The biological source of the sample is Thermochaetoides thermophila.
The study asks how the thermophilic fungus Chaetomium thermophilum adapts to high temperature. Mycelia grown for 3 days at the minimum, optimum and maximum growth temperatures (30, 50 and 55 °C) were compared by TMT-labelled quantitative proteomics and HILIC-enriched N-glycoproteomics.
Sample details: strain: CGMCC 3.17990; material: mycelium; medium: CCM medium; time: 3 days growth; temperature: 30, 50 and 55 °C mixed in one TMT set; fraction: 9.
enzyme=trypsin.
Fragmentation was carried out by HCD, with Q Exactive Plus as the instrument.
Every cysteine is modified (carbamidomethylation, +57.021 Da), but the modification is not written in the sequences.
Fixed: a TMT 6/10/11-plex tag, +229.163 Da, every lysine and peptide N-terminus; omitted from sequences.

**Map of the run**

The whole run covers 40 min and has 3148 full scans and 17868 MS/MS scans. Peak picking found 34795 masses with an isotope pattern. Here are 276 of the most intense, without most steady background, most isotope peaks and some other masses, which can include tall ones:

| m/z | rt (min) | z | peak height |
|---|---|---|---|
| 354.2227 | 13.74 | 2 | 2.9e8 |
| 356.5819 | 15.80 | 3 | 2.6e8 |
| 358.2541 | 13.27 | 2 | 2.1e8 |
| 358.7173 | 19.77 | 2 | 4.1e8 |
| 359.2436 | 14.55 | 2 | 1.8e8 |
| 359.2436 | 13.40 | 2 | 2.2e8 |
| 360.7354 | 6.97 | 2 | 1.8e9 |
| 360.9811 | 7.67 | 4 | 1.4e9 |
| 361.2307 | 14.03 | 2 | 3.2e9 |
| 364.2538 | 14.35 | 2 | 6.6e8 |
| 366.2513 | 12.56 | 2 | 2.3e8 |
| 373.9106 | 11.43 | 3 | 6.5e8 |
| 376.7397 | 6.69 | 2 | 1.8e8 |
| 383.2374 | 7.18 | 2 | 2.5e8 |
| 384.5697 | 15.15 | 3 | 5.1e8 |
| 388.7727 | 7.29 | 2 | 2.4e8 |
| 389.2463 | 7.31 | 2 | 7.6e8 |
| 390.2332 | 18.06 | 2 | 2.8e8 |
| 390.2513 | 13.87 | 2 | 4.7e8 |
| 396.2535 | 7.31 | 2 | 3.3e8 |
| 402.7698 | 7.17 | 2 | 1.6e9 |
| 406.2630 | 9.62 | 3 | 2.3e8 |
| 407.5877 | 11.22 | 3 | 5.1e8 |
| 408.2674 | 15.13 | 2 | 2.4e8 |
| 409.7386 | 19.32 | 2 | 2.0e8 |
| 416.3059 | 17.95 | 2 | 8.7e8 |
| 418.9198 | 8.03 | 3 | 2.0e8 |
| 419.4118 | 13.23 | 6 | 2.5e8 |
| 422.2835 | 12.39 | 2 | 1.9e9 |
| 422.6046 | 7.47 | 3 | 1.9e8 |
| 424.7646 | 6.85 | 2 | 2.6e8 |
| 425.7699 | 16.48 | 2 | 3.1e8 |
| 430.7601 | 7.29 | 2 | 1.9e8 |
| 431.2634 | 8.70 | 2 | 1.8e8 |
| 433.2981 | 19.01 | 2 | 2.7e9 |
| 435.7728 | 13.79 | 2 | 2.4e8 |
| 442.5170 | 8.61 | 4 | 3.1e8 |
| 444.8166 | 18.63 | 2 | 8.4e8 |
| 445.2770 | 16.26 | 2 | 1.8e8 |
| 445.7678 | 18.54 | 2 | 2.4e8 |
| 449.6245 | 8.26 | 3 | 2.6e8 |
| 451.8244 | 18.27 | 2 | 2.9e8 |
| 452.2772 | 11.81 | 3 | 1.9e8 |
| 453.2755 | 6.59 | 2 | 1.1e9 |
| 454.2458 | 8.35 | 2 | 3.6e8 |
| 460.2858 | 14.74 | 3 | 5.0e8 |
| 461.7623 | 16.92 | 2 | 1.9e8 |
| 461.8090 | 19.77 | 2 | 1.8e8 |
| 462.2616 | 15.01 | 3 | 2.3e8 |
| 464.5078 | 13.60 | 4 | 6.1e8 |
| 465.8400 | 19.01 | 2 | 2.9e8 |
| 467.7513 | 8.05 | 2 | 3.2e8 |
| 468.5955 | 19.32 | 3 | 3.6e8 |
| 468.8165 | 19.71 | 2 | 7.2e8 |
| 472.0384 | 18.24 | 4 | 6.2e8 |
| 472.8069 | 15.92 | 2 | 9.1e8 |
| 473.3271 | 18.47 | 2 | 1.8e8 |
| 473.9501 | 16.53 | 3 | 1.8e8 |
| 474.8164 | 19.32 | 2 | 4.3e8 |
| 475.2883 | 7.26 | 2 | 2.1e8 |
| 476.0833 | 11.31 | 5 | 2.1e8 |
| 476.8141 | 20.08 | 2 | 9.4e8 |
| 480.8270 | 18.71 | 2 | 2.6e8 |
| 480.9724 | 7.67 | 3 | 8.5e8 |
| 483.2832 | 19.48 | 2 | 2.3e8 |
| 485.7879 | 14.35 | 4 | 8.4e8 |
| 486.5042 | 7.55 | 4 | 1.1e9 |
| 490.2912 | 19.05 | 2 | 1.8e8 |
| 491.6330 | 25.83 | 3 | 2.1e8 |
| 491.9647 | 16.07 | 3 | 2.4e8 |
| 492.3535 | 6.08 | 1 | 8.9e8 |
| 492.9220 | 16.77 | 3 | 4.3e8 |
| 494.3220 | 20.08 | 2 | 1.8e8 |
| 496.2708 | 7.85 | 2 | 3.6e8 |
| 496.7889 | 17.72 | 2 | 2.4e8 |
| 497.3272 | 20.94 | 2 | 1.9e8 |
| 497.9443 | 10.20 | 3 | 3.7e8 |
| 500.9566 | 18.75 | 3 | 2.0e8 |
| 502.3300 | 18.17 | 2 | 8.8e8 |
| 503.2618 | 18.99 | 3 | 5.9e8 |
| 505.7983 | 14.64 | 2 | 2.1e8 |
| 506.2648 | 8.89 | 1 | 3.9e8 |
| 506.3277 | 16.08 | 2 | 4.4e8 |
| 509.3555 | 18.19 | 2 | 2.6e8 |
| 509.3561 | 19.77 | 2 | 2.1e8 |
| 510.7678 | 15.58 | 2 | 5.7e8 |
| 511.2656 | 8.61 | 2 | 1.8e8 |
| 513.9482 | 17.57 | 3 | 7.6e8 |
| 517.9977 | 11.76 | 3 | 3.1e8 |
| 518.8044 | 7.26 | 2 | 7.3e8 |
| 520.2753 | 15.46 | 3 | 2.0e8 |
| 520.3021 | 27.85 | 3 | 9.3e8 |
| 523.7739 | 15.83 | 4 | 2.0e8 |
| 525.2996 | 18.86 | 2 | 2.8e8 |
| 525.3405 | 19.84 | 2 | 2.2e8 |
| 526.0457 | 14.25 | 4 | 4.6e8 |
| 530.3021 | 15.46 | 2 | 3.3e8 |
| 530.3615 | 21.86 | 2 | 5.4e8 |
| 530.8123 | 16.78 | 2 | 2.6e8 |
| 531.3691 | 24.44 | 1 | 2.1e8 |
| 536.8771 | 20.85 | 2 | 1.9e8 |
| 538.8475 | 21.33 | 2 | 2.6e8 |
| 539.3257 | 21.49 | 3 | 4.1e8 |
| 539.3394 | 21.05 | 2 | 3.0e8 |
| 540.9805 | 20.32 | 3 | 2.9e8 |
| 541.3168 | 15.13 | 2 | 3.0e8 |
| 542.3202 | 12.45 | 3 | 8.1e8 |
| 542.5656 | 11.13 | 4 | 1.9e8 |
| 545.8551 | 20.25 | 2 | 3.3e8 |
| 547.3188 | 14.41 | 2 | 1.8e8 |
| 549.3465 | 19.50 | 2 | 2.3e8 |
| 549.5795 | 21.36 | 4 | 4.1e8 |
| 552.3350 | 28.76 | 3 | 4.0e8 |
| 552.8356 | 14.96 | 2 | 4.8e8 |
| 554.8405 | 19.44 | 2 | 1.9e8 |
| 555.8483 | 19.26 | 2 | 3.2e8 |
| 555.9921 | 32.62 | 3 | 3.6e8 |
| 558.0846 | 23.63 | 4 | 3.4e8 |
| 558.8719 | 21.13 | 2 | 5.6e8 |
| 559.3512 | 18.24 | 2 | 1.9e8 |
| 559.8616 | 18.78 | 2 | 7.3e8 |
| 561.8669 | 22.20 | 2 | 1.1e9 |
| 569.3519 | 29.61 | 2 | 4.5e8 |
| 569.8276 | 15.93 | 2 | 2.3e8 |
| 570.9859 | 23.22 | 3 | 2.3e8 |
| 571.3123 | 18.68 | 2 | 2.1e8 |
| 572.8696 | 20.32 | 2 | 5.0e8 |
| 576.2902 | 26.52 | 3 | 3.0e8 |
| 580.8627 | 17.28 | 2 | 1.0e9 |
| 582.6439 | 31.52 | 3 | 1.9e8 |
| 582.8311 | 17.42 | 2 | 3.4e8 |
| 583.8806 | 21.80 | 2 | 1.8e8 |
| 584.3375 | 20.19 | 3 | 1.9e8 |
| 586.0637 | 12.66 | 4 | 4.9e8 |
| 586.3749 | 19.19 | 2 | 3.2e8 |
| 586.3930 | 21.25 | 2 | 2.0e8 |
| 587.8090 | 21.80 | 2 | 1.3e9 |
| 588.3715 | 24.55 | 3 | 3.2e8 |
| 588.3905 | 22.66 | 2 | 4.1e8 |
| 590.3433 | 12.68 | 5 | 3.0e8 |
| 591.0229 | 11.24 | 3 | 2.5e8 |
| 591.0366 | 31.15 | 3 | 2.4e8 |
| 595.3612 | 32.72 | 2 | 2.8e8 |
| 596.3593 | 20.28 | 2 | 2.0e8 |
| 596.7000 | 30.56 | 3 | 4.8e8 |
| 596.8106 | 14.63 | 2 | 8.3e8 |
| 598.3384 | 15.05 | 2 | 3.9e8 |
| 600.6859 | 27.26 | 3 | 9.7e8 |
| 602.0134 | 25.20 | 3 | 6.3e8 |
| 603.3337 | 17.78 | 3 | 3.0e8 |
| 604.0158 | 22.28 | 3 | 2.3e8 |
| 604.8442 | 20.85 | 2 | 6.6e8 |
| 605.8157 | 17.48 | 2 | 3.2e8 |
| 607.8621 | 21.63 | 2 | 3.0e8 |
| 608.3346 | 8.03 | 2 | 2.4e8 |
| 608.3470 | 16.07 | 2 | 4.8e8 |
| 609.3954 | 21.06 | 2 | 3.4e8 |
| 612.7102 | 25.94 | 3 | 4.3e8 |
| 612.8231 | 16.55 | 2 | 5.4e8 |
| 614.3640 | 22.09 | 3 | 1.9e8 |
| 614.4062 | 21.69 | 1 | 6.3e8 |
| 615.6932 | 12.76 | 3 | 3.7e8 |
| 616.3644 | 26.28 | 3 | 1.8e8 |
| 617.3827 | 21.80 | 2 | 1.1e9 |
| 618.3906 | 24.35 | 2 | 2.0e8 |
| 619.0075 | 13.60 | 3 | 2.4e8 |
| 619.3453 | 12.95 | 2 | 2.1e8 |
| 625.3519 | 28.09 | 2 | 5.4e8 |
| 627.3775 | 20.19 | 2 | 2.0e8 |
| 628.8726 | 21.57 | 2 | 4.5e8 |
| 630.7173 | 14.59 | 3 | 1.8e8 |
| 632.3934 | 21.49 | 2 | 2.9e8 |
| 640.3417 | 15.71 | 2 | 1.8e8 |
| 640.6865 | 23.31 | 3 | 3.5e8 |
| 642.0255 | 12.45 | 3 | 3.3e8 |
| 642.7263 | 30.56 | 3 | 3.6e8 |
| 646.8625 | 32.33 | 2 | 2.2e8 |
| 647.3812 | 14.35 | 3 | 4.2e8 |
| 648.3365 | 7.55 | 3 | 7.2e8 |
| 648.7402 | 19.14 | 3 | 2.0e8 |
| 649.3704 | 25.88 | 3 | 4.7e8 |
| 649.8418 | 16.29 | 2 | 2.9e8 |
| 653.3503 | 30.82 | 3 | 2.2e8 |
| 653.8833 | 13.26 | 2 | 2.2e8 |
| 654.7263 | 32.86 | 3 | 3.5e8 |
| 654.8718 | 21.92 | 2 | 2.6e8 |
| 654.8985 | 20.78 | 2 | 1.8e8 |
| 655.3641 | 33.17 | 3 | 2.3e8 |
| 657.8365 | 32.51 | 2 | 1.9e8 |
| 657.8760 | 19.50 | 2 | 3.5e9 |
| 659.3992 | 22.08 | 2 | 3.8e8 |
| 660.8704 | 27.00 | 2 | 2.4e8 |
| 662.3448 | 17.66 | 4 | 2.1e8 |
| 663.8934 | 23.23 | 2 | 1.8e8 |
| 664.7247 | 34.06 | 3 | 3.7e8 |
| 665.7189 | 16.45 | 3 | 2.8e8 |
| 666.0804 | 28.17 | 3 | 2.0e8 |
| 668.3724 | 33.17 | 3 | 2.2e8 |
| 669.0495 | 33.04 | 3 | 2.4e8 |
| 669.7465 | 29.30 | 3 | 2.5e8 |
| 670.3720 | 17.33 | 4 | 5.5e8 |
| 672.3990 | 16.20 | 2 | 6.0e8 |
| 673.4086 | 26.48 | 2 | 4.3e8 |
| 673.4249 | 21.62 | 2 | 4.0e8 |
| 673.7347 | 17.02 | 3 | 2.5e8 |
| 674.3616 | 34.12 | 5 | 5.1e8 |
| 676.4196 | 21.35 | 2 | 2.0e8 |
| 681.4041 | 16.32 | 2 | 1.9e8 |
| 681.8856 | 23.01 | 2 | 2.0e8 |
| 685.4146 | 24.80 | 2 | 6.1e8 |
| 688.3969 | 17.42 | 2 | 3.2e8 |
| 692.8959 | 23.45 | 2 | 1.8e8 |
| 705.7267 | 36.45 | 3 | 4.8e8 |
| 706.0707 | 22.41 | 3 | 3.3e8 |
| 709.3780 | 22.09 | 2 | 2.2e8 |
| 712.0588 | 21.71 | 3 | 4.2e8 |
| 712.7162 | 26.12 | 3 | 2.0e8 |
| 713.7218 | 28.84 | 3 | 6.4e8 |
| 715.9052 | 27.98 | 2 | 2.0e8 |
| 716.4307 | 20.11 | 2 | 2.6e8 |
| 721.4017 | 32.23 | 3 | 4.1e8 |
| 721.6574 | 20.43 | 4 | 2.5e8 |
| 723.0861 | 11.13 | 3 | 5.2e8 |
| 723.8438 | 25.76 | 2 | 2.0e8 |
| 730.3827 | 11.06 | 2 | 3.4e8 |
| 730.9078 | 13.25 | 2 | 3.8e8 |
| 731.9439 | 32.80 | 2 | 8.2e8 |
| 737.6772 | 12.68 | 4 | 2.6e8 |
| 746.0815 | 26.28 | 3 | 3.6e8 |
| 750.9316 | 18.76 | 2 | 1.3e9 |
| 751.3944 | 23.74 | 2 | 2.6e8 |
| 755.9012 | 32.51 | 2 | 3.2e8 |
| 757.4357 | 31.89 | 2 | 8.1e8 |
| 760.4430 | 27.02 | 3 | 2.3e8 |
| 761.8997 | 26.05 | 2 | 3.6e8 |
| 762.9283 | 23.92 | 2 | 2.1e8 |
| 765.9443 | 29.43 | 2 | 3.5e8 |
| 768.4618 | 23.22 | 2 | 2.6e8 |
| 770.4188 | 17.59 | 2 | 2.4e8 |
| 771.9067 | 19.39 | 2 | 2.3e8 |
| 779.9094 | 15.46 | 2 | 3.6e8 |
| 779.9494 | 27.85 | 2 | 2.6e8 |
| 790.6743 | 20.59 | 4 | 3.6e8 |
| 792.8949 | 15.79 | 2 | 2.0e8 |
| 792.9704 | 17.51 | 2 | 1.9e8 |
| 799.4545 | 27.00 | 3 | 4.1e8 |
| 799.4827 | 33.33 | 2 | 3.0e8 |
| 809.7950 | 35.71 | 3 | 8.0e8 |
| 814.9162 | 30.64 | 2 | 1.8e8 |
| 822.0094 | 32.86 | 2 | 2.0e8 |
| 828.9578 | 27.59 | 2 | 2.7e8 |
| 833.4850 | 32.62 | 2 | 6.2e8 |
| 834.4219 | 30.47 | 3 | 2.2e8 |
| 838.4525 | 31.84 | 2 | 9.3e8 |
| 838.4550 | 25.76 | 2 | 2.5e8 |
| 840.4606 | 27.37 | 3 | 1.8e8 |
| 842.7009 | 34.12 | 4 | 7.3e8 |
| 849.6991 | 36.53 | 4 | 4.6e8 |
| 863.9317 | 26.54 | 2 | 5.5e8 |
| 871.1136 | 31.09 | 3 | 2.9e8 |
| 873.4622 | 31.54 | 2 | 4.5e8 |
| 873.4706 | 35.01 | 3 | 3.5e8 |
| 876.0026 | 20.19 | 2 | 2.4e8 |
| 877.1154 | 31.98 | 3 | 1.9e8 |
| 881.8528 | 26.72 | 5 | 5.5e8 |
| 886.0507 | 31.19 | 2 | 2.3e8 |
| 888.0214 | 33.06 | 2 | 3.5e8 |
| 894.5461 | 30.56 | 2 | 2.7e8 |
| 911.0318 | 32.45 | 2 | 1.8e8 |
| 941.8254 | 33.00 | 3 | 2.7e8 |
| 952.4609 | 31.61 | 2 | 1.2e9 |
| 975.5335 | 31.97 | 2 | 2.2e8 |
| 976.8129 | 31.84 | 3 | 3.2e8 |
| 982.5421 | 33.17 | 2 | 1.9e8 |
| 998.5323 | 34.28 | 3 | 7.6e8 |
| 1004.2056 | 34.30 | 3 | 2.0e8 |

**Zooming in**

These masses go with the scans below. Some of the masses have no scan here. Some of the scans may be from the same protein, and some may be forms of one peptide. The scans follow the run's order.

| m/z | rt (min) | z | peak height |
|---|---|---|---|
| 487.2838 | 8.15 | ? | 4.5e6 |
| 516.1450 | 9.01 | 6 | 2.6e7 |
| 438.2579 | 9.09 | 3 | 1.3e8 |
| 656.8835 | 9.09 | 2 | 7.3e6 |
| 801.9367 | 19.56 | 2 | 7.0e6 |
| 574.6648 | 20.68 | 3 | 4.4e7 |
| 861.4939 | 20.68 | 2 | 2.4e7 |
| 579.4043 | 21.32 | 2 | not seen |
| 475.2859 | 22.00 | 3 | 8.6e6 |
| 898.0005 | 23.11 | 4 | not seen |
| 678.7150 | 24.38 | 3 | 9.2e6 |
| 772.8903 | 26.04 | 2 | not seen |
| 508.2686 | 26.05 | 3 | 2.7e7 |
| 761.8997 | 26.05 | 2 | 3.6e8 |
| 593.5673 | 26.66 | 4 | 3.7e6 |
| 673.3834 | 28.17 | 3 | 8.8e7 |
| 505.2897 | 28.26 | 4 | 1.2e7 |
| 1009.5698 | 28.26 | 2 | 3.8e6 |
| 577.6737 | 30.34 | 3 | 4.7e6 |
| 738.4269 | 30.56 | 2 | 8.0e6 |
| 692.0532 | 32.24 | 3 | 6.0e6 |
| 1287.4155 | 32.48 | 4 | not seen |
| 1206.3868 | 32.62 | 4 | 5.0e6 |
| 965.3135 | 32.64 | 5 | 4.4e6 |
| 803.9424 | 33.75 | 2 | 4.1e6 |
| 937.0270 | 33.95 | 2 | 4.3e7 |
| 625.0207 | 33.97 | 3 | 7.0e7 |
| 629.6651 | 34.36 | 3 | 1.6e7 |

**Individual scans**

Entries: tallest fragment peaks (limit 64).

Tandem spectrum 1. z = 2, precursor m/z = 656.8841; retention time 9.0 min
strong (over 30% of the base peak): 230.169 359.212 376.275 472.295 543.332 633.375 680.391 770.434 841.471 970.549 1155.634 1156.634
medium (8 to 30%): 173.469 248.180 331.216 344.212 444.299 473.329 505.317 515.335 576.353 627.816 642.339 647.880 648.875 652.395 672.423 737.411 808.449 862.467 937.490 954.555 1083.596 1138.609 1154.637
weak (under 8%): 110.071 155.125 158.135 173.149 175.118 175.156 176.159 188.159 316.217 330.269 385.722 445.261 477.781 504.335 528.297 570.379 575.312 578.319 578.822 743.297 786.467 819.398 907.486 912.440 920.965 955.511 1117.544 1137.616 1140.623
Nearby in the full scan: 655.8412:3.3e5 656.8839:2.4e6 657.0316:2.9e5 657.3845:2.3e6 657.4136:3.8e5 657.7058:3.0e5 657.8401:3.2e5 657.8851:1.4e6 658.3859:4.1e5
Best candidate: ELAHGAEK
Reliability: 99%
Source protein: PH domain-containing protein (CTHT_0043960, G0S8Z2, Chaetomium thermophilum)
Assignments:
y4+	633.375
cleaved tag	230.169
y5+	770.434
b3+	543.332
b1+	359.212
y1+	376.275
y6+	841.471
b2+	472.295
b4+	680.391
y7+	954.555
precursor-H2O++	647.880
b7+	937.490
y2+	505.317
y3+	576.353
b5+	737.411
a4+	652.395
b6+	808.449
a2+	444.299
a1+	331.216
a3+	515.335
y5++	385.722
imm. H	110.071
y7++	477.781

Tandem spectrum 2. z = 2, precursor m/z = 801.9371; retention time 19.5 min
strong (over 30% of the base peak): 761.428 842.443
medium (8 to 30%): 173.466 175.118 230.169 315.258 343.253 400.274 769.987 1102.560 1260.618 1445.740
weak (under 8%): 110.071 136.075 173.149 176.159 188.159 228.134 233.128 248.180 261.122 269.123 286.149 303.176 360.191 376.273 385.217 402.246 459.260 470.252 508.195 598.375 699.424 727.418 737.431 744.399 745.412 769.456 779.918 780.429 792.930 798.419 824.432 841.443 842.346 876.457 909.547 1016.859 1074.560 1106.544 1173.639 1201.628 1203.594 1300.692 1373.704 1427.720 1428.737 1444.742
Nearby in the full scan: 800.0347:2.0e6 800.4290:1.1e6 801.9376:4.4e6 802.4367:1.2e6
Best candidate: LGPTEDPYVVQR
Reliability: 99%
Source protein: PH domain-containing protein (CTHT_0043960, G0S8Z2, Chaetomium thermophilum)
Assignments:
y6+	761.428
b6+	842.443
cleaved tag	230.169
y11+	1260.618
b1+	343.253
a1+	315.258
y1+	175.118
b2+	400.274
b8+	1102.560
y10+	1203.594
b5+	727.418
b9+	1201.628
y7+	876.457
y6-NH3+	744.399
y2-NH3+	286.149
internal-PY	261.122
y3-NH3+	385.217
b10+	1300.692
y3+	402.246
internal-PYV	360.191
a8+	1074.560
internal-VQ	228.134
a9+	1173.639
b4+	598.375
internal-PY-CO	233.128
b6-H2O+	824.432
internal-PYVV	459.260
imm. Y	136.075
y2+	303.176
a5+	699.424
precursor-H2O++	792.930
y9+	1106.544

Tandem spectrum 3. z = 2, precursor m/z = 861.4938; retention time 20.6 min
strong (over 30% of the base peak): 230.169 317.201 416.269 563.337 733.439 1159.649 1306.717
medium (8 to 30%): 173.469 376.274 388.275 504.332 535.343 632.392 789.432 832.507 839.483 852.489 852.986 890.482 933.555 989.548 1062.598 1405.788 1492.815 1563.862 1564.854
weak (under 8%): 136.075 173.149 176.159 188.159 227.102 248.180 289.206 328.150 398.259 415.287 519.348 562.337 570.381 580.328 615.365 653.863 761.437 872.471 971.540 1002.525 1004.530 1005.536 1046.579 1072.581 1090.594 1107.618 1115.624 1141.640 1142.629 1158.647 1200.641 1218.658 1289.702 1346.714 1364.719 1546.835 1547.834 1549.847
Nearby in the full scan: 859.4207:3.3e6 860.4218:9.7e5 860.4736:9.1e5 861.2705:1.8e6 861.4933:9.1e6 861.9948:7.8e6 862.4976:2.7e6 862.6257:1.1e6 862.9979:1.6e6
Best candidate: SVFPETVTQQK
Reliability: 99%
Source protein: Peptide hydrolase (CTHT_0036100, G0S799, Chaetomium thermophilum)
Assignments:
y8+	1159.649
b3+	563.337
b2+	416.269
cleaved tag	230.169
y4+	733.439
y9+	1306.717
b1+	317.201
precursor-NH3++	852.986
y1+	376.274
a3+	535.343
a2+	388.275
y6+	933.555
y2+	504.332
y3+	632.392
precursor-H2O++	852.489
b6+	890.482
b5+	789.432
b7+	989.548
y5+	832.507
y10+	1405.788
y7+	1062.598
b8+	1090.594
b10+	1346.714
b9+	1218.658
a1+	289.206
y8-NH3+	1142.629
y9++	653.863
b2-H2O+	398.259
y8-H2O+	1141.640
y3-NH3+	615.365
internal-PET	328.150
b7-H2O+	971.540
y9-NH3+	1289.702
y8++	580.328
a5+	761.437
b6-H2O+	872.471
internal-PE	227.102
b8-H2O+	1072.581
b9-H2O+	1200.641

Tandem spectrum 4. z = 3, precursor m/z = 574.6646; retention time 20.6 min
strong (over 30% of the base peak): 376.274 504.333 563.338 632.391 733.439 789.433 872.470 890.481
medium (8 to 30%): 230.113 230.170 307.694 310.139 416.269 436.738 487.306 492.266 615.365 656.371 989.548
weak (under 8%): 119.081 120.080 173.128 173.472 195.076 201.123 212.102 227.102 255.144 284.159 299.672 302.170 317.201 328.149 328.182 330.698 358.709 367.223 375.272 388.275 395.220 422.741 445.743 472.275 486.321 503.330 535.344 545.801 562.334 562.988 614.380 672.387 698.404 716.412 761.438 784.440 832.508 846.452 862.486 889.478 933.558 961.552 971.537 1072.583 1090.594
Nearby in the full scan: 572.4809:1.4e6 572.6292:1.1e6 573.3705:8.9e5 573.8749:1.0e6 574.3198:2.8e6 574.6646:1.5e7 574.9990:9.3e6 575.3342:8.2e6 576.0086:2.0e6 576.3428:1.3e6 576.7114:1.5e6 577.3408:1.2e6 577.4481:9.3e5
Same neutral mass as scan 3, at another charge and at about the same time. Recurring here: that scan's b7+, b8+, y1+, y2+, y3+, y4+, y5+ and y6+.
Best candidate: SVFPETVTQQK
Reliability: 99%
Source protein: Peptide hydrolase (CTHT_0036100, G0S799, Chaetomium thermophilum)
Assignments:
b3+	563.338
y2+	504.333
y4+	733.439
b5+	789.433
b6+	890.481
y1+	376.274
b6-H2O+	872.470
y3+	632.391
internal-PET-H2O	310.139
y3-NH3+	615.365
b2+	416.269
cleaved tag	230.170
b7+	989.548
y2-NH3+	487.306
internal-TQ	230.113
a6+	862.486
internal-PE	227.102
y4-NH3+	716.412
y5+	832.508
b7-H2O+	971.537
a5+	761.438
internal-TV-CO	173.128
internal-PET	328.149
a3+	535.344
internal-TV	201.123
b1+	317.201
b8-H2O+	1072.583
a7+	961.552
y4-NH3++	358.709
y4++	367.223
b8+	1090.594
y2-H2O+	486.321
y3-H2O+	614.380
internal-TVT-H2O	284.159
a2+	388.275
y6+	933.558
imm. F	120.080
internal-TVT	302.170
internal-TQ-H2O	212.102

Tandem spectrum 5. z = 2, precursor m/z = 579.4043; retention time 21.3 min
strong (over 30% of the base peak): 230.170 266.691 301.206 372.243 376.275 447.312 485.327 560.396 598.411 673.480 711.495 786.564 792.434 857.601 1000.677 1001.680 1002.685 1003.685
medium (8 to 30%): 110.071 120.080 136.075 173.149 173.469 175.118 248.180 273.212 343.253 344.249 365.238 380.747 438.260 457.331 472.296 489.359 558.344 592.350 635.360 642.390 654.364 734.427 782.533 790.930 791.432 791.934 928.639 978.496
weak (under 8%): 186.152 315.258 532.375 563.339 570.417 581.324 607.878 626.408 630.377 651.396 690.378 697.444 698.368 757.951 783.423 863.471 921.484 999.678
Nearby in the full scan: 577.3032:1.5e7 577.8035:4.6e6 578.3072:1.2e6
Best candidate: AAIIIAK
Reliability: 99%
Source protein: Small ribosomal subunit protein uS5 (CTHT_0047910, G0SAV4, Chaetomium thermophilum)
Assignments:
cleaved tag	230.170
b3+	485.327
b4+	598.411
y1+	376.275
y3+	560.396
b2+	372.243
y4+	673.480
y2+	447.312
b5+	711.495
b1+	301.206
y6+	857.601
y5+	786.564
b6+	782.533
a1+	273.212
a3+	457.331
a2+	344.249
a4+	570.417
Probably co-isolated: IEYVEDIDKR (3+, m/z 580.00): y1+ 175.118, b2+ 472.296, y2+ 532.375, b3+ 635.360, b4+ 734.427, b5+ 863.471, b6+ 978.496

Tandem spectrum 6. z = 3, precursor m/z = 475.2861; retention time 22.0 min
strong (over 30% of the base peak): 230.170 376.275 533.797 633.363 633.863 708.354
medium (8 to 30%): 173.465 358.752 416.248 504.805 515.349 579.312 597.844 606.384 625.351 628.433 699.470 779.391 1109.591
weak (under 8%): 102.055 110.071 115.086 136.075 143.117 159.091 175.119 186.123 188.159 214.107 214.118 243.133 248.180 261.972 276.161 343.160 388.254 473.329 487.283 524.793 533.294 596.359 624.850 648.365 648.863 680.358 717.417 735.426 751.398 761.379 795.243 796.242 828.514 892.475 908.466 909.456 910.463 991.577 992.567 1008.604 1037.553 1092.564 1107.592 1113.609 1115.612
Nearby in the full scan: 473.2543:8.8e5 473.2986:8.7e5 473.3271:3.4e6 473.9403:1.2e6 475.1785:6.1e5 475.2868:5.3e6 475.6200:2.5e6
Best candidate: WYEALRK
Reliability: 99%
Source protein: PH domain-containing protein (CTHT_0043960, G0S8Z2, Chaetomium thermophilum)
Assignments:
cleaved tag	230.170
y1+	376.275
b3+	708.354
y4++	358.752
b4+	779.391
y2-NH3+	515.349
b2+	579.312
y3-NH3+	628.433
b1+	416.248
y4-NH3+	699.470
y6++	504.805
a3+	680.358
a1+	388.254
b6++	524.793
b5+	892.475
y5-NH3+	828.514
imm. W	159.091
imm. Y	136.075
y6-NH3+	991.577
a4+	751.398
imm. E	102.055
y6+	1008.604
b4-H2O+	761.379

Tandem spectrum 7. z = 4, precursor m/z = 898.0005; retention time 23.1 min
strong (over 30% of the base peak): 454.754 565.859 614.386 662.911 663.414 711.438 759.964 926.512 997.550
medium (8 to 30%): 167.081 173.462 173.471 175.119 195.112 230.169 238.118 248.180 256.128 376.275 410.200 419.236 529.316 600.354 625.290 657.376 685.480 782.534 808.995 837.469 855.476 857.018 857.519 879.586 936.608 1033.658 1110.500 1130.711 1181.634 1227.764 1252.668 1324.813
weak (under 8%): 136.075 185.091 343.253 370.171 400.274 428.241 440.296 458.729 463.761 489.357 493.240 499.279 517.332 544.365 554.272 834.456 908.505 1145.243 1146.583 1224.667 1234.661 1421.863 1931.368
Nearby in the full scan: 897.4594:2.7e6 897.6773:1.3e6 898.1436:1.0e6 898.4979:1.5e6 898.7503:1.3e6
Best candidate: AVEAGPTAAPSAPSAPSGGAPPPPPPPPGPPPVLK
Reliability: 99%
Source protein: Adenylyl cyclase-associated protein (CTHT_0034130, G0S645, Chaetomium thermophilum)
Assignments:
b9+	997.550
y11++ isotope	663.414
y11++	662.911
y13++	759.964
y10++	614.386
y9++	565.859
b8+	926.512
y12++	711.438
internal-GPT-H2O	238.118
y8+	1033.658
y9+	1130.711
b12+	1252.668
b5+	657.376
y10+	1227.764
y15++ isotope	857.519
cleaved tag	230.169
internal-PS-H2O	167.081
y11+	1324.813
y1+	376.275
y15++	857.018
b4+	600.354
y6+	879.586
internal-GPT	256.128
y7+	936.608
y5+	782.534
b7+	855.476
b7-H2O+	837.469
internal-PP	195.112
b3+	529.316
b11+	1181.634
y4+	685.480
internal-PSGGA	370.171
y6++	440.296
internal-PS	185.091
b8-H2O+	908.505
b12-H2O+	1234.661
y2+	489.357
y12+	1421.863
b2+	400.274
y8++	517.332

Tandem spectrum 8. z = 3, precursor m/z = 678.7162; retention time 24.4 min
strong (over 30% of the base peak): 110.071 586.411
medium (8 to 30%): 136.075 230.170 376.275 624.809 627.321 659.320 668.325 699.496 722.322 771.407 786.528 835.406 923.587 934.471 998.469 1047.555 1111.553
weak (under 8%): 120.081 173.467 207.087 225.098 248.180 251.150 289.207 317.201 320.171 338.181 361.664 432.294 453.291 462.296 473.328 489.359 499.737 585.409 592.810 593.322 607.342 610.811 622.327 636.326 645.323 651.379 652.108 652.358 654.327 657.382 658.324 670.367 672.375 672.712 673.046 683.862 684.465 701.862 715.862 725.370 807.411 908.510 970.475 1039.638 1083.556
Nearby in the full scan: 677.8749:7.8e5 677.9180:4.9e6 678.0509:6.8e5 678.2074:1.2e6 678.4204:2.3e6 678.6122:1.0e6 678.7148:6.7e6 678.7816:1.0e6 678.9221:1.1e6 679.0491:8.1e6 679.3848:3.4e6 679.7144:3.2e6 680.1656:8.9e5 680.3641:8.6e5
Best candidate: SM[Oxidation]EEIYLHSLPIK
Reliability: 99%
Source protein: Small ribosomal subunit protein uS5 (CTHT_0047910, G0SAV4, Chaetomium thermophilum)
Assignments:
y3+	586.411
imm. H	110.071
y5+	786.528
b6+	998.469
b7+	1111.553
y1+	376.275
b9-H2O++	659.320
b5+	835.406
y4+	699.496
imm. Y	136.075
b6-CH4SO+	934.471
b7-CH4SO+	1047.555
b9++	668.325
b4+	722.322
b5-CH4SO+	771.407
cleaved tag	230.170
b8++	624.809
y6+	923.587
internal-HS	225.098
precursor-CH4SO+++	657.382
y6++	462.296
y2+	489.359
b4-CH4SO+	658.324
b10-H2O++	715.862
y6-H2O++	453.291
precursor-NH3+++	673.046
internal-LHS	338.181
internal-HS-H2O	207.087
internal-LHS-H2O	320.171
precursor-H2O+++	672.712
b1+	317.201
a7+	1083.556
a5+	807.411
a1+	289.207
internal-LH	251.150
a6+	970.475

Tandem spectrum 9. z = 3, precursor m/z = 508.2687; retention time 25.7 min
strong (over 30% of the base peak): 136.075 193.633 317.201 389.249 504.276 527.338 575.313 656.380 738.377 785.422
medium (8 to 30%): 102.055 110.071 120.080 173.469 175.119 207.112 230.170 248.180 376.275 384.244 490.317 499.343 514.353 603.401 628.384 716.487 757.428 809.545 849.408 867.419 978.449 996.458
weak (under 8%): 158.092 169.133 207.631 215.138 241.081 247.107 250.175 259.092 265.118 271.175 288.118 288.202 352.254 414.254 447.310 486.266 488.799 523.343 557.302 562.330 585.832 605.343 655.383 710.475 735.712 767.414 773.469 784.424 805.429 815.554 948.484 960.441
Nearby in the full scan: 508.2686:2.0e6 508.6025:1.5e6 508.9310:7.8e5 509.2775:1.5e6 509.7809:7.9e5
Best candidate: SPLEEYADTLR
Reliability: 99%
Source protein: Small ribosomal subunit protein uS5 (CTHT_0047910, G0SAV4, Chaetomium thermophilum)
Assignments:
imm. Y	136.075
y5+	575.313
b5+	785.422
b4+	656.380
b3+	527.338
y6+	738.377
b1+	317.201
y4+	504.276
y3+	389.249
y7+	867.419
imm. E	102.055
y1+	175.119
a3+	499.343
cleaved tag	230.170
a5+	757.428
a4+	628.384
y7-H2O+	849.408
y8-H2O+	978.449
y8+	996.458
internal-EE-H2O	241.081
y2+	288.202
internal-EE	259.092
b2+	414.254
y5-H2O+	557.302
y4-H2O+	486.266
b5-H2O+	767.414
b6+	948.484
y2-NH3+	271.175
internal-ADT	288.118
internal-TL	215.138
y1-NH3+	158.092

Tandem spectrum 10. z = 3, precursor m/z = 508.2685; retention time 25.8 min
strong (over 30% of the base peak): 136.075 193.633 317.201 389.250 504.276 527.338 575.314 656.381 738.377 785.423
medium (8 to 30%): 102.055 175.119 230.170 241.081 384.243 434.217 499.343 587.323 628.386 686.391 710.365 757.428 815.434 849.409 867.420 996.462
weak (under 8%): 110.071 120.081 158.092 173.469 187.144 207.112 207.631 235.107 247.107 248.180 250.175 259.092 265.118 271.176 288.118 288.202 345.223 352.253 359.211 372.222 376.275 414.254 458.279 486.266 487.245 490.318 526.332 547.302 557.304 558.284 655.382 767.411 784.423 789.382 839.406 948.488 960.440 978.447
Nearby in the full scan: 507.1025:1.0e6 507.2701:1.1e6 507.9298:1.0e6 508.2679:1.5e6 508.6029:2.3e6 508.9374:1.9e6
Same precursor as scan 9 and at about the same time. Shared peaks include scan 9's y1+, y2+, y3+, y4+, y5+, y6+, y7+ and y8+.
Best candidate: SPLEEYADTLR
Reliability: 99%
Source protein: Small ribosomal subunit protein uS5 (CTHT_0047910, G0SAV4, Chaetomium thermophilum)
Assignments:
imm. Y	136.075
y5+	575.314
b5+	785.423
b4+	656.381
b3+	527.338
y6+	738.377
y4+	504.276
b1+	317.201
y3+	389.250
y7+	867.420
imm. E	102.055
y1+	175.119
a3+	499.343
a5+	757.428
a4+	628.386
y7-H2O+	849.409
y7++	434.217
y8+	996.462
cleaved tag	230.170
internal-EE-H2O	241.081
internal-EE	259.092
y2+	288.202
internal-YA-CO	207.112
y2-NH3+	271.176
y8-H2O+	978.447
b2+	414.254
y5-H2O+	557.304
y4-H2O+	486.266
b5-H2O+	767.411
b6+	948.488
internal-ADT	288.118
internal-YA	235.107
y4-NH3+	487.245
y1-NH3+	158.092
y3-NH3+	372.222
y5-NH3+	558.284

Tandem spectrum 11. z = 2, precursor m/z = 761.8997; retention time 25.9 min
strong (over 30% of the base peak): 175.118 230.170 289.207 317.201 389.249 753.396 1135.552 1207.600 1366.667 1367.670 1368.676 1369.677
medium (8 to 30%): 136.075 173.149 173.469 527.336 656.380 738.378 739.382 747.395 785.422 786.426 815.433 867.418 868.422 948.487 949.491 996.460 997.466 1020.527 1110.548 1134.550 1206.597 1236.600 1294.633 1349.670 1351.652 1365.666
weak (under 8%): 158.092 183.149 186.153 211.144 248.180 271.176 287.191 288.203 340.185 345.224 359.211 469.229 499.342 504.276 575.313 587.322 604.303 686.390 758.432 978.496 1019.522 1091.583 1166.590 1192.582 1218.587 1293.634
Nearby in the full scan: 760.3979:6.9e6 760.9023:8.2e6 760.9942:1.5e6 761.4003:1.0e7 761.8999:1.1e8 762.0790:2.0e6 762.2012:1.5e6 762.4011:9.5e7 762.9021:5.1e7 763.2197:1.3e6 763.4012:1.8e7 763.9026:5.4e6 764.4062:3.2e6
The same neutral mass as scan 9, in a different charge state and at about the same time. Shared peaks include scan 9's y1+, y2+, y3+, y4+, y5+, y6+, y7+ and y8+.
Best candidate: SPLEEYADTLR
Reliability: 99%
Source protein: Small ribosomal subunit protein uS5 (CTHT_0047910, G0SAV4, Chaetomium thermophilum)
Assignments:
b1+	317.201
y3+	389.249
cleaved tag	230.170
y1+	175.118
a1+	289.207
y10+	1206.597
b5+	785.422
b8+	1134.550
b4+	656.380
imm. Y	136.075
y6+	738.378
y7+	867.418
b3+	527.336
b6+	948.487
y8+	996.460
y2-NH3+	271.176
y2+	288.203
b7+	1019.522
y1-NH3+	158.092
y5+	575.313
a3+	499.342
internal-PLEE	469.229
internal-PLE	340.185
y4+	504.276

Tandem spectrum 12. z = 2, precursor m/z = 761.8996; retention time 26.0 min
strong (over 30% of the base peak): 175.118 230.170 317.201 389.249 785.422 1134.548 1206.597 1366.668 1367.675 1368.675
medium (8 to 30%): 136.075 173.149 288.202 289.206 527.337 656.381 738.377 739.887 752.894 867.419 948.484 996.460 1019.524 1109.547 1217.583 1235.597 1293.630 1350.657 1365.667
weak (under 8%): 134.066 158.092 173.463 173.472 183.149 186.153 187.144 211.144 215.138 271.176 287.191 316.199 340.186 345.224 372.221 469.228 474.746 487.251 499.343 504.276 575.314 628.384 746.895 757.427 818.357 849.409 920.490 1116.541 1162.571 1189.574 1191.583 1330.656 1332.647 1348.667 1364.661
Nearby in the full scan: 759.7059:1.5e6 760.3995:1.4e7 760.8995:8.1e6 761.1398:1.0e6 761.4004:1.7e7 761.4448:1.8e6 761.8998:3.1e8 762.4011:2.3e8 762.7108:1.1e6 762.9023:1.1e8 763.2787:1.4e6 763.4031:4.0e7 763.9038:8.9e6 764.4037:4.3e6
The same precursor as scan 11 and at about the same time. Shared peaks include scan 11's y2+, y3+, y4+, y5+, y6+, y7+, y8+ and y10+.
Best candidate: SPLEEYADTLR
Reliability: 99%
Source protein: Small ribosomal subunit protein uS5 (CTHT_0047910, G0SAV4, Chaetomium thermophilum)
Assignments:
y10+	1206.597
y3+	389.249
b1+	317.201
b8+	1134.548
b5+	785.422
cleaved tag	230.170
y1+	175.118
a1+	289.206
precursor-H2O++	752.894
b4+	656.381
y6+	738.377
y7+	867.419
b6+	948.484
y8+	996.460
b9+	1235.597
b3+	527.337
imm. Y	136.075
b7+	1019.524
y9+	1109.547
b9-H2O+	1217.583
y2+	288.202
y2-NH3+	271.176
internal-PL-CO	183.149
a5+	757.427
a3+	499.343
y4-NH3+	487.251
y4+	504.276
y10-NH3+	1189.574
y1-NH3+	158.092
a4+	628.384
y5+	575.314
internal-PLEE	469.228
a6+	920.490
internal-TL-CO	187.144
y3-NH3+	372.221
internal-PLE	340.186
internal-TL	215.138
y7-H2O+	849.409
b8-H2O+	1116.541
internal-PL	211.144

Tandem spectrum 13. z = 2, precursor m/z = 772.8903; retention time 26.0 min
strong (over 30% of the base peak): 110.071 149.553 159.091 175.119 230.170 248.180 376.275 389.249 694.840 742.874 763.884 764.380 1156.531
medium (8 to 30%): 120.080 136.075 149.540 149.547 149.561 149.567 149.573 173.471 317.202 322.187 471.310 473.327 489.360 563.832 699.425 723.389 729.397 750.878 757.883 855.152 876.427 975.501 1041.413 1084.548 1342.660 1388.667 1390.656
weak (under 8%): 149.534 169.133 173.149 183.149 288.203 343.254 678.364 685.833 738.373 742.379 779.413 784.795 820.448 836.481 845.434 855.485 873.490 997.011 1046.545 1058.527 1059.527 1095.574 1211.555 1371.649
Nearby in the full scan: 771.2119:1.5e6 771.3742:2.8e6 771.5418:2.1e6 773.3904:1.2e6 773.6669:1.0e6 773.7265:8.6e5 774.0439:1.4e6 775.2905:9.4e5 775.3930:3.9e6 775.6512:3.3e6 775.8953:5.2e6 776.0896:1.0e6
Against scan 11, the neutral mass is about 21.98 Da heavier. Recurring here: that scan's b1+, y1+, y2+, y3+ and y6+. Shifted by that mass: that scan's b4+ to 678.364, b8+ to 1156.531.
Best candidate: SPLEEYADTLR with a sodium ion in place of a proton (+21.982 Da); the site is not settled
Reliability: 90%
Source protein: Small ribosomal subunit protein uS5 (CTHT_0047910, G0SAV4, Chaetomium thermophilum)
Assignments:
precursor-NH3++	764.380
cleaved tag	230.170
b8+	1156.531
precursor-H2O++	763.884
y3+	389.249
y1+	175.119
imm. Y	136.075
b1+	317.202
y2+	288.203
b4+	678.364
y6+	738.373
y10-NH3+	1211.555

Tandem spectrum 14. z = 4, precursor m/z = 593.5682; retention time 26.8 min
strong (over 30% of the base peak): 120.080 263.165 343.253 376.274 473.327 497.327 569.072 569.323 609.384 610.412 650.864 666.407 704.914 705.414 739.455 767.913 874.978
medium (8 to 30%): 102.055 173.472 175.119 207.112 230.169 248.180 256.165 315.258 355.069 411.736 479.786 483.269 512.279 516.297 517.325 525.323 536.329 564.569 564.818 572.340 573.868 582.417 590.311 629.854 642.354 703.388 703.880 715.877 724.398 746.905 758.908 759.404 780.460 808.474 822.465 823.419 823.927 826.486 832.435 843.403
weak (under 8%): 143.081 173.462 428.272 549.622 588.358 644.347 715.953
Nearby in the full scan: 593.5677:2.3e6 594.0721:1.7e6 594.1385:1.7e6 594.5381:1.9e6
Best candidate: no peptide assigned

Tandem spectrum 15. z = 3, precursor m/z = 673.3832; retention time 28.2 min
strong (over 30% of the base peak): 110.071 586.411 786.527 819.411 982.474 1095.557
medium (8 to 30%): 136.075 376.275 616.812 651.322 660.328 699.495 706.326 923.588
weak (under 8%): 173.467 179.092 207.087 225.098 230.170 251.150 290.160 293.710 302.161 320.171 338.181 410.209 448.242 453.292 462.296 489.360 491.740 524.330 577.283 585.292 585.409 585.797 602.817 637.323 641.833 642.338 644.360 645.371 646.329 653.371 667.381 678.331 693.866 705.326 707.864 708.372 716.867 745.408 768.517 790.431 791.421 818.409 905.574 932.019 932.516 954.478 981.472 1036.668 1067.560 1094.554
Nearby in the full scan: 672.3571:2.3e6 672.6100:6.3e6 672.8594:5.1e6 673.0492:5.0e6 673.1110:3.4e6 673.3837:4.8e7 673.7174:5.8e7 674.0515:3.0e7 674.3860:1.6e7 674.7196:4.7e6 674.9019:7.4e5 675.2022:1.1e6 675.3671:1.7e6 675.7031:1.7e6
Relative to scan 8, this peptide measures about 16.00 Da lighter. Recurring here: that scan's y1+, y2+, y3+, y4+, y5+, y6+ and y6++. Shifted by that mass, divided by the ion's charge: scan 8's b4+ to 706.326, b5+ to 819.411, b6+ to 982.474, b7+ to 1095.557, b8++ to 616.812.
Best candidate: SMEEIYLHSLPIK
Reliability: 99%
Source protein: Small ribosomal subunit protein uS5 (CTHT_0047910, G0SAV4, Chaetomium thermophilum)
Assignments:
y3+	586.411
b6+	982.474
b7+	1095.557
b5+	819.411
imm. H	110.071
y5+	786.527
b4+	706.326
b9-H2O++	651.322
y4+	699.495
y1+	376.275
b9++	660.328
imm. Y	136.075
b8++	616.812
y6+	923.588
internal-HS	225.098
y2+	489.360
cleaved tag	230.170
b10-H2O++ isotope	708.372
b10-H2O++	707.864
a5+	791.421
precursor-H2O+++	667.381
y6++	462.296
internal-HS-H2O	207.087
internal-LHS	338.181
y6-H2O++	453.292
b3+	577.283
a6+	954.478
internal-LHS-H2O	320.171
a7+	1067.560
internal-LH	251.150
y6-H2O+	905.574
a4+	678.331
b10++	716.867
y3++	293.710
y5-H2O+	768.517
b2+	448.242
y7+	1036.668

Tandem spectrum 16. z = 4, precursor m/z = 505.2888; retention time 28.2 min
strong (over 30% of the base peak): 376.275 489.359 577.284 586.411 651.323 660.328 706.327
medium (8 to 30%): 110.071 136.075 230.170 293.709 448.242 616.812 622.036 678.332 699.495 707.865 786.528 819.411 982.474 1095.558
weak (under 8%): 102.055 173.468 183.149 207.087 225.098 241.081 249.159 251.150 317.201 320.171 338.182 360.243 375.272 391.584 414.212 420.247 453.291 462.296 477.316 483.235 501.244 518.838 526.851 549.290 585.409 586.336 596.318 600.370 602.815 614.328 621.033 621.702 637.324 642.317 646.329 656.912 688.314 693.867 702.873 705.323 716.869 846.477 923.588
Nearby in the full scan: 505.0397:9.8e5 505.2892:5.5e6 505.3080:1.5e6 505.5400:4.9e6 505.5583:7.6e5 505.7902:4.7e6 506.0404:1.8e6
Same neutral mass as scan 15, at another charge and at about the same time. The peaks in common include scan 15's y1+, y2+, y3+, y3++, y4+, y5+, y6+ and y6++.
Best candidate: SMEEIYLHSLPIK
Reliability: 99%
Source protein: Small ribosomal subunit protein uS5 (CTHT_0047910, G0SAV4, Chaetomium thermophilum)
Assignments:
y1+	376.275
y3+	586.411
b4+	706.327
b9-H2O++	651.323
b3+	577.284
b9++	660.328
y2+	489.359
b2+	448.242
imm. H	110.071
b7+	1095.558
b10-H2O++	707.865
y5+	786.528
b6+	982.474
b5+	819.411
y3++	293.709
b8++	616.812
imm. Y	136.075
y4+	699.495
a4+	678.332
cleaved tag	230.170
internal-HS	225.098
internal-YLH	414.212
y6++	462.296
b1+	317.201
internal-YLHS	501.244
internal-LHS	338.182
a3+	549.290
internal-LHS-H2O	320.171
internal-LH	251.150
internal-HS-H2O	207.087
y8++	600.370
b10++	716.869
a2+	420.247
imm. E	102.055
y6-H2O++	453.291
y6+	923.588
y9++	656.912
y7++	518.838
b4-H2O+	688.314

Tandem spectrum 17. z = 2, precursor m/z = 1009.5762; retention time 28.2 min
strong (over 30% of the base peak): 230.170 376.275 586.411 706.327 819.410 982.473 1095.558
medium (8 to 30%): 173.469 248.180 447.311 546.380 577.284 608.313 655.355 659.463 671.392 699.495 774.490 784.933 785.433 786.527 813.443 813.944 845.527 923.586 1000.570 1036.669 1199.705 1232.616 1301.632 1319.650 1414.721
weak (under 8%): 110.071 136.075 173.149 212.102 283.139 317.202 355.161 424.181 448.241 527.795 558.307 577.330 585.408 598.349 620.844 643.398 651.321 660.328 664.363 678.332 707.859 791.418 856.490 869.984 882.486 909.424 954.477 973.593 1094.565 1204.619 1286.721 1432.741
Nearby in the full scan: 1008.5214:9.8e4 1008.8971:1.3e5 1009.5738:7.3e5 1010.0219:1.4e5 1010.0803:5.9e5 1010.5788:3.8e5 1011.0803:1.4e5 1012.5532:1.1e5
The same neutral mass as scan 15, in a different charge state and at about the same time. The peaks in common include that scan's b7+, b9++, y1+, y3+, y4+, y5+, y6+ and y7+.
Best candidate: SMEEIYLHSLPIK
Reliability: 99%
Source protein: Small ribosomal subunit protein uS5 (CTHT_0047910, G0SAV4, Chaetomium thermophilum)
Assignments:
y3+	586.411
b6+	982.473
b7+	1095.558
y1+	376.275
b4+	706.327
b5+	819.410
cleaved tag	230.170
y5+	786.527
y6+	923.586
y4+	699.495
b8+	1232.616
b9+	1319.650
precursor-H2O++	1000.570
b3+	577.284
y7+	1036.669
b9-H2O+	1301.632
b10-H2O+	1414.721
a5+	791.418
a4+	678.332
b9-H2O++	651.321
imm. H	110.071
b10+	1432.741
a8+	1204.619
b1+	317.202
a6+	954.477
b9++	660.328
b2+	448.241
b10-H2O++	707.859
imm. Y	136.075

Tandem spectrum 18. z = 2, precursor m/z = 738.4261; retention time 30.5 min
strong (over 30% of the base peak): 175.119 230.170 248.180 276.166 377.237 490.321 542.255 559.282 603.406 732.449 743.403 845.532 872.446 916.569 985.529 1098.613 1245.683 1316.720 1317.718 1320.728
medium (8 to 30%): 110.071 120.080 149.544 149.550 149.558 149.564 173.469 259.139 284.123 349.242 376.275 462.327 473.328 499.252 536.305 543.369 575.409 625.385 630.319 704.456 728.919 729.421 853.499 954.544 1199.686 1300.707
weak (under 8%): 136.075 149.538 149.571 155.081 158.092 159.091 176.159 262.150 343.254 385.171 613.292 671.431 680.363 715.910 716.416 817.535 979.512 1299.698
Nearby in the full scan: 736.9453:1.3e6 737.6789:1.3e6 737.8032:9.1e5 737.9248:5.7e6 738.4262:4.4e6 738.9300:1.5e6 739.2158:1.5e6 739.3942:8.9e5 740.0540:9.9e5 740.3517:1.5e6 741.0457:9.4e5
Best candidate: FLIELAPGETR selected as M+1
Reliability: 99%
Source protein: Peptide hydrolase (CTHT_0036100, G0S799, Chaetomium thermophilum)
Assignments:
b6+	916.569
cleaved tag	230.170
b4+	732.449
y2+	276.166
b1+	377.237
b5+	845.532
b2+	490.321
y10+	1098.613
y9+	985.529
y8+	872.446
y7+	743.403
b3+	603.406
y5-NH3+	542.255
y1+	175.119
y5+	559.282
a1+	349.242
y6+	630.319
internal-PGE	284.123
b9+	1199.686
a2+	462.327
precursor-H2O++ isotope	729.421
imm. F	120.080
precursor-H2O++	728.919
y2-NH3+	259.139
a3+	575.409
a4+	704.456
y6-NH3+	613.292
y1-NH3+	158.092
internal-PG	155.081
a5+	817.535
internal-PGET	385.171

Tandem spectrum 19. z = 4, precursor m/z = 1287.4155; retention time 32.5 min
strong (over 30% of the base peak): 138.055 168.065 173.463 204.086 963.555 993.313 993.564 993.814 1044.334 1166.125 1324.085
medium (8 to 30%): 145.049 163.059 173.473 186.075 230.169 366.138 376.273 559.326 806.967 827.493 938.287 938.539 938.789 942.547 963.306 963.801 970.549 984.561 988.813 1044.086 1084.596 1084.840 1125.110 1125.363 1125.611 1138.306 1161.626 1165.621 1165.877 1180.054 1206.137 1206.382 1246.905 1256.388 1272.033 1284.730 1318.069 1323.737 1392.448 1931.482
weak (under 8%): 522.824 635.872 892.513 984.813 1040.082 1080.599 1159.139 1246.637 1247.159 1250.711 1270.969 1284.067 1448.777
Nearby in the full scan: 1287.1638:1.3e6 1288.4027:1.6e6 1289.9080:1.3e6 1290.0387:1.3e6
Best candidate: TLDAGKPESVGVIVDYVDKN[Glycan:HexNAc2Hex6]LTEFIK selected as M+1
Reliability: 90%
Source protein: Peptide hydrolase (CTHT_0036100, G0S799, Chaetomium thermophilum)
Assignments:
Y1+++	1324.085
Y1++++ isotope	993.564
Y1++++ 2nd isotope	993.814
HexNAc oxonium	204.086
Y2++++ isotope	1044.334
Y1++++	993.313
Y5++++ 2nd isotope	1166.125
HexNAc fragment oxonium	138.055
HexNAc-2H2O oxonium	168.065
Y2++++	1044.086
Y5++++	1165.621
Y4++++ 2nd isotope	1125.611
Y3++++	1084.596
Y5++++ isotope	1165.877
Y3++++ isotope	1084.840
Y4++++ isotope	1125.363
y1+	376.273
HexNAc-H2O oxonium	186.075
b12++	806.967
Y0+++	1256.388
b3+	559.326
Y4++++	1125.110
HexHexNAc oxonium	366.138
Y0++++	942.547
cleaved tag	230.169
b15++	970.549
b18++	1159.139
b6++	522.824
b8++	635.872

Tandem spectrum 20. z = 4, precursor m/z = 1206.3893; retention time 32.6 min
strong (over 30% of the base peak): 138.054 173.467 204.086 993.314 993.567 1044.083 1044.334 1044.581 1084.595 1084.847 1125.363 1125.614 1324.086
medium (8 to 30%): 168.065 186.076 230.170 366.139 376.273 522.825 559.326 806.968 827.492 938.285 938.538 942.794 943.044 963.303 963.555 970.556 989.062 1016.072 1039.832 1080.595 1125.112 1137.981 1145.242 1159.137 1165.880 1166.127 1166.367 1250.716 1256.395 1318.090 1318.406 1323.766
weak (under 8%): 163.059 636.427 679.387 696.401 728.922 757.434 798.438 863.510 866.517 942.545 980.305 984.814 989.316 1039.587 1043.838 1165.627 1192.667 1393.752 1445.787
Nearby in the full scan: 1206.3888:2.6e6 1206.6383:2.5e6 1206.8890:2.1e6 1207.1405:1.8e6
Best candidate: TLDAGKPESVGVIVDYVDKN[Glycan:HexNAc2Hex4]LTEFIK selected as M+1
Reliability: 90%
Source protein: Peptide hydrolase (CTHT_0036100, G0S799, Chaetomium thermophilum)
Assignments:
Y1+++	1324.086
Y1++++ isotope	993.567
Y1++++	993.314
b23+++	1044.581
HexNAc oxonium	204.086
Y3++++	1084.595
Y3++++ isotope	1084.847
Y2++++ isotope	1044.334
Y4++++ 2nd isotope	1125.614
HexNAc fragment oxonium	138.054
Y4++++ isotope	1125.363
Y2++++	1044.083
Y0+++	1256.395
HexNAc-2H2O oxonium	168.065
cleaved tag	230.170
Y5++++ 2nd isotope	1166.127
Y4++++	1125.112
b3+	559.326
Y0++++ 2nd isotope	943.044
y1+	376.273
b15++	970.556
HexHexNAc oxonium	366.139
b6++	522.825
Y5++++ isotope	1165.880
b18++	1159.137
HexNAc-H2O oxonium	186.076
Y0++++ isotope	942.794
b12++	806.968
Y5++++	1165.627
b9++	679.387
Y0++++	942.545
b13++	863.510
y3+	636.427
b11++	757.434
b10++	728.922
Y3+++	1445.787
y5+	866.517

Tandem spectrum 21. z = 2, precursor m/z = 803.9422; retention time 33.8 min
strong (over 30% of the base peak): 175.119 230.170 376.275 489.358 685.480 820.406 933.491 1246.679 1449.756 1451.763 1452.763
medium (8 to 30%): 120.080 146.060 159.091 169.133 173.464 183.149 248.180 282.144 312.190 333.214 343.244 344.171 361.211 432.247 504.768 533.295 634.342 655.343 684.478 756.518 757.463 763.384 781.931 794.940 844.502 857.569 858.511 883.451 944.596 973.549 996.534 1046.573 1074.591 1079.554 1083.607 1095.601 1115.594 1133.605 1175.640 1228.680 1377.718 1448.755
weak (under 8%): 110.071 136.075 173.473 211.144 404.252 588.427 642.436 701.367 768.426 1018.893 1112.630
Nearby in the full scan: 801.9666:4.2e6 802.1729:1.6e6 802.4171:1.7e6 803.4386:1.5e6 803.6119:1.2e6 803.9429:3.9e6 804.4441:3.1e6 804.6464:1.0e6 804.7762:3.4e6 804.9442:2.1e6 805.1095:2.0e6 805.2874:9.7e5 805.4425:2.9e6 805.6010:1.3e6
Best candidate: MATTEGILSLWR
Reliability: 99%
Source protein: Autophagy-related protein 9 (CTHT_0048320, G0SAZ3, Chaetomium thermophilum)
Assignments:
cleaved tag	230.170
b10+	1246.679
b6+	820.406
b7+	933.491
y1+	175.119
y7+	844.502
y10+	1175.640
b1+	361.211
precursor-H2O++	794.940
imm. W	159.091
b8+	1046.573
b2+	432.247
b9+	1133.605
b5+	763.384
y9+	1074.591
a1+	333.214
b10-H2O+	1228.680
y2-NH3+	344.171
b9-H2O+	1115.594
b3+	533.295
y8+	973.549
b4+	634.342
a2+	404.252

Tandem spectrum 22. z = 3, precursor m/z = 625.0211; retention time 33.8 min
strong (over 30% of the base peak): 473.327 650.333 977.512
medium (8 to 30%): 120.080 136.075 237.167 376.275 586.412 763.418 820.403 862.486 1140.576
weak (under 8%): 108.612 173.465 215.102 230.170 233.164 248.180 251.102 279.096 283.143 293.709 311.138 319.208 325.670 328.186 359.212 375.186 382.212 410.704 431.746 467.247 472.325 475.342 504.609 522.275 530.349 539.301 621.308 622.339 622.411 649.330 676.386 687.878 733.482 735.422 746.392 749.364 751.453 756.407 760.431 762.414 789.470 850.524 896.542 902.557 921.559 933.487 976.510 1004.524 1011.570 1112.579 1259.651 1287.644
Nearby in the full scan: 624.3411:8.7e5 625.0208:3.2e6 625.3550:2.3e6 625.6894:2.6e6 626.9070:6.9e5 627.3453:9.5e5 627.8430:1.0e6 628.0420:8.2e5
Best candidate: EYQIVDYFLPK
Reliability: 99%
Source protein: Small ribosomal subunit protein uS5 (CTHT_0047910, G0SAV4, Chaetomium thermophilum)
Assignments:
y2+	473.327
b6+	977.512
b3+	650.333
imm. Y	136.075
b4+	763.418
y1+	376.275
imm. F	120.080
b7+	1140.576
y3+	586.412
y2++	237.167
b5+	862.486
cleaved tag	230.170
b8+	1287.644
y4+	733.482
b2+	522.275
internal-DY-CO	251.102
internal-VD	215.102
y6+	1011.570
a7+	1112.579
internal-IVD	328.186
b1+	359.212
a4+	735.422
internal-YF-CO	283.143
internal-DY	279.096
a3+	622.339
b4-NH3+	746.392
y5+	896.542
a8+	1259.651
internal-YF	311.138
y3++	293.709

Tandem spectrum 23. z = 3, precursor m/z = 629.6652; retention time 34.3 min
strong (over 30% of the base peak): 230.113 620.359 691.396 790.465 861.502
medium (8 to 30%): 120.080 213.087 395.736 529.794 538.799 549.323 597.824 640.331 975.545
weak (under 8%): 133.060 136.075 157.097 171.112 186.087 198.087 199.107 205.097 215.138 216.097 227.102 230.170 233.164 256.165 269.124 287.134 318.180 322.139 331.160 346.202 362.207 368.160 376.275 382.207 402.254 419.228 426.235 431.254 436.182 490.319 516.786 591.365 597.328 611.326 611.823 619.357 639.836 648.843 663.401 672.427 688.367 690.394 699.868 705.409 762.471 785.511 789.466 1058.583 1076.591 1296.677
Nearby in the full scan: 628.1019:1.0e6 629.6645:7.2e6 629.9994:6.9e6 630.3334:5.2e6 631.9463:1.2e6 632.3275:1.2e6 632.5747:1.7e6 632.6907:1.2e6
Best candidate: ATFAAVANTYGFLTPN
Reliability: 99%
Source protein: Small ribosomal subunit protein uS5 (CTHT_0047910, G0SAV4, Chaetomium thermophilum)
Assignments:
y2+	230.113
b5+	691.396
b6+	790.465
b7+	861.502
b4+	620.359
y2-NH3+	213.087
b8+	975.545
imm. F	120.080
b3+	549.323
imm. Y	136.075
y3+	331.160
y1+	133.060
b9+	1076.591
b9-H2O+	1058.583
internal-LT	215.138
internal-NT	216.097
b11+	1296.677
a5+	663.401
internal-ANT-H2O	269.124
internal-ANT	287.134
internal-GFLT	419.228
internal-YGF	368.160
b2+	402.254
a6+	762.471
internal-NT-H2O	198.087
internal-TYG	322.139
internal-TP	199.107
internal-GFL	318.180
internal-AV	171.112
cleaved tag	230.170
internal-AN	186.087
internal-FLT	362.207
internal-NTYG	436.182
y4-H2O+	426.235
internal-GF	205.097

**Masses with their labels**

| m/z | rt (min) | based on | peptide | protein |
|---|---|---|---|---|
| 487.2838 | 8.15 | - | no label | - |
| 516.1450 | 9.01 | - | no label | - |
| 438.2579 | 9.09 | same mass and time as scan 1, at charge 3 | ELAHGAEK | PH domain-containing protein (G0S8Z2) |
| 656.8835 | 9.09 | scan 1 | ELAHGAEK | PH domain-containing protein (G0S8Z2) |
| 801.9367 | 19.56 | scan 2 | LGPTEDPYVVQR | PH domain-containing protein (G0S8Z2) |
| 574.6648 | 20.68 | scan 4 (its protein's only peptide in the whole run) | SVFPETVTQQK | Peptide hydrolase (G0S799) (rests on one peptide) |
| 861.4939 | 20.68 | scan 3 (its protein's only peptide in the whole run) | SVFPETVTQQK | Peptide hydrolase (G0S799) (rests on one peptide) |
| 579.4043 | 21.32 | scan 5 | AAIIIAK | Small ribosomal subunit protein uS5 (G0SAV4) |
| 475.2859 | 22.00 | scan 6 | WYEALRK | PH domain-containing protein (G0S8Z2) |
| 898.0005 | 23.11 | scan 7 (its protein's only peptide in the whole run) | AVEAGPTAAPSAPSAPSGGAPPPPPPPPGPPPVLK | Adenylyl cyclase-associated protein (G0S645) (rests on one peptide) |
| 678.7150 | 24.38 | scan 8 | SM[Oxidation]EEIYLHSLPIK | Small ribosomal subunit protein uS5 (G0SAV4) |
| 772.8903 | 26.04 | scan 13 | SPLEEYADTLR plus a sodium ion in place of a proton (+21.982 Da), site not determined | Small ribosomal subunit protein uS5 (G0SAV4) |
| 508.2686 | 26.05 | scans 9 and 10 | SPLEEYADTLR | Small ribosomal subunit protein uS5 (G0SAV4) |
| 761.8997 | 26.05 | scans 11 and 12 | SPLEEYADTLR | Small ribosomal subunit protein uS5 (G0SAV4) |
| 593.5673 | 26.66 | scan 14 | no label | - |
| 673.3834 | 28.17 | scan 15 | SMEEIYLHSLPIK | Small ribosomal subunit protein uS5 (G0SAV4) |
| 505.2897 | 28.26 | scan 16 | SMEEIYLHSLPIK | Small ribosomal subunit protein uS5 (G0SAV4) |
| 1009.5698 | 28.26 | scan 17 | SMEEIYLHSLPIK | Small ribosomal subunit protein uS5 (G0SAV4) |
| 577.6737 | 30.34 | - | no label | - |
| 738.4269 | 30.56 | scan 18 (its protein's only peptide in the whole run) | FLIELAPGETR selected as M+1 | Peptide hydrolase (G0S799) (rests on one peptide) |
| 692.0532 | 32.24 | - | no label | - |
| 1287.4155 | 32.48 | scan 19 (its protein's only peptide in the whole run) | TLDAGKPESVGVIVDYVDKN[Glycan:HexNAc2Hex6]LTEFIK selected as M+1 | Peptide hydrolase (G0S799) (rests on one peptide) |
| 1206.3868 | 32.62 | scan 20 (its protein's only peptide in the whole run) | TLDAGKPESVGVIVDYVDKN[Glycan:HexNAc2Hex4]LTEFIK selected as M+1 | Peptide hydrolase (G0S799) (rests on one peptide) |
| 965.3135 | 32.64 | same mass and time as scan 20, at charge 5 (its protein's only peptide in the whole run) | TLDAGKPESVGVIVDYVDKN[Glycan:HexNAc2Hex4]LTEFIK selected as M+1 | Peptide hydrolase (G0S799) (rests on one peptide) |
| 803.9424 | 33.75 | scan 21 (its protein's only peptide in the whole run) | MATTEGILSLWR | Autophagy-related protein 9 (G0SAZ3) (rests on one peptide) |
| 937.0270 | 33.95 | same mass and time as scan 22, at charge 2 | EYQIVDYFLPK | Small ribosomal subunit protein uS5 (G0SAV4) |
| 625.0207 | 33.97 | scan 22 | EYQIVDYFLPK | Small ribosomal subunit protein uS5 (G0SAV4) |
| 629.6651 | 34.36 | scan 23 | ATFAAVANTYGFLTPN | Small ribosomal subunit protein uS5 (G0SAV4) |

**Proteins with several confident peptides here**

- Scans 1, 2 and 6: 3 peptides of PH domain-containing protein (CTHT_0043960, G0S8Z2, Chaetomium thermophilum). These scans cover residues 202-209, 242-253 and 464-470 of its 550 residues.
- Scans 3, 4, 18, 19 and 20: 3 peptides of Peptide hydrolase (CTHT_0036100, G0S799, Chaetomium thermophilum). These scans cover residues 46-56, 93-103 and 285-310 of its 407 residues.
- Scans 5, 8, 9, 10, 11, 12, 13, 15, 16, 17, 22 and 23: 5 peptides of Small ribosomal subunit protein uS5 (CTHT_0047910, G0SAV4, Chaetomium thermophilum). These scans cover residues 60-83, 135-141, 221-236 and 246-256 of its 263 residues.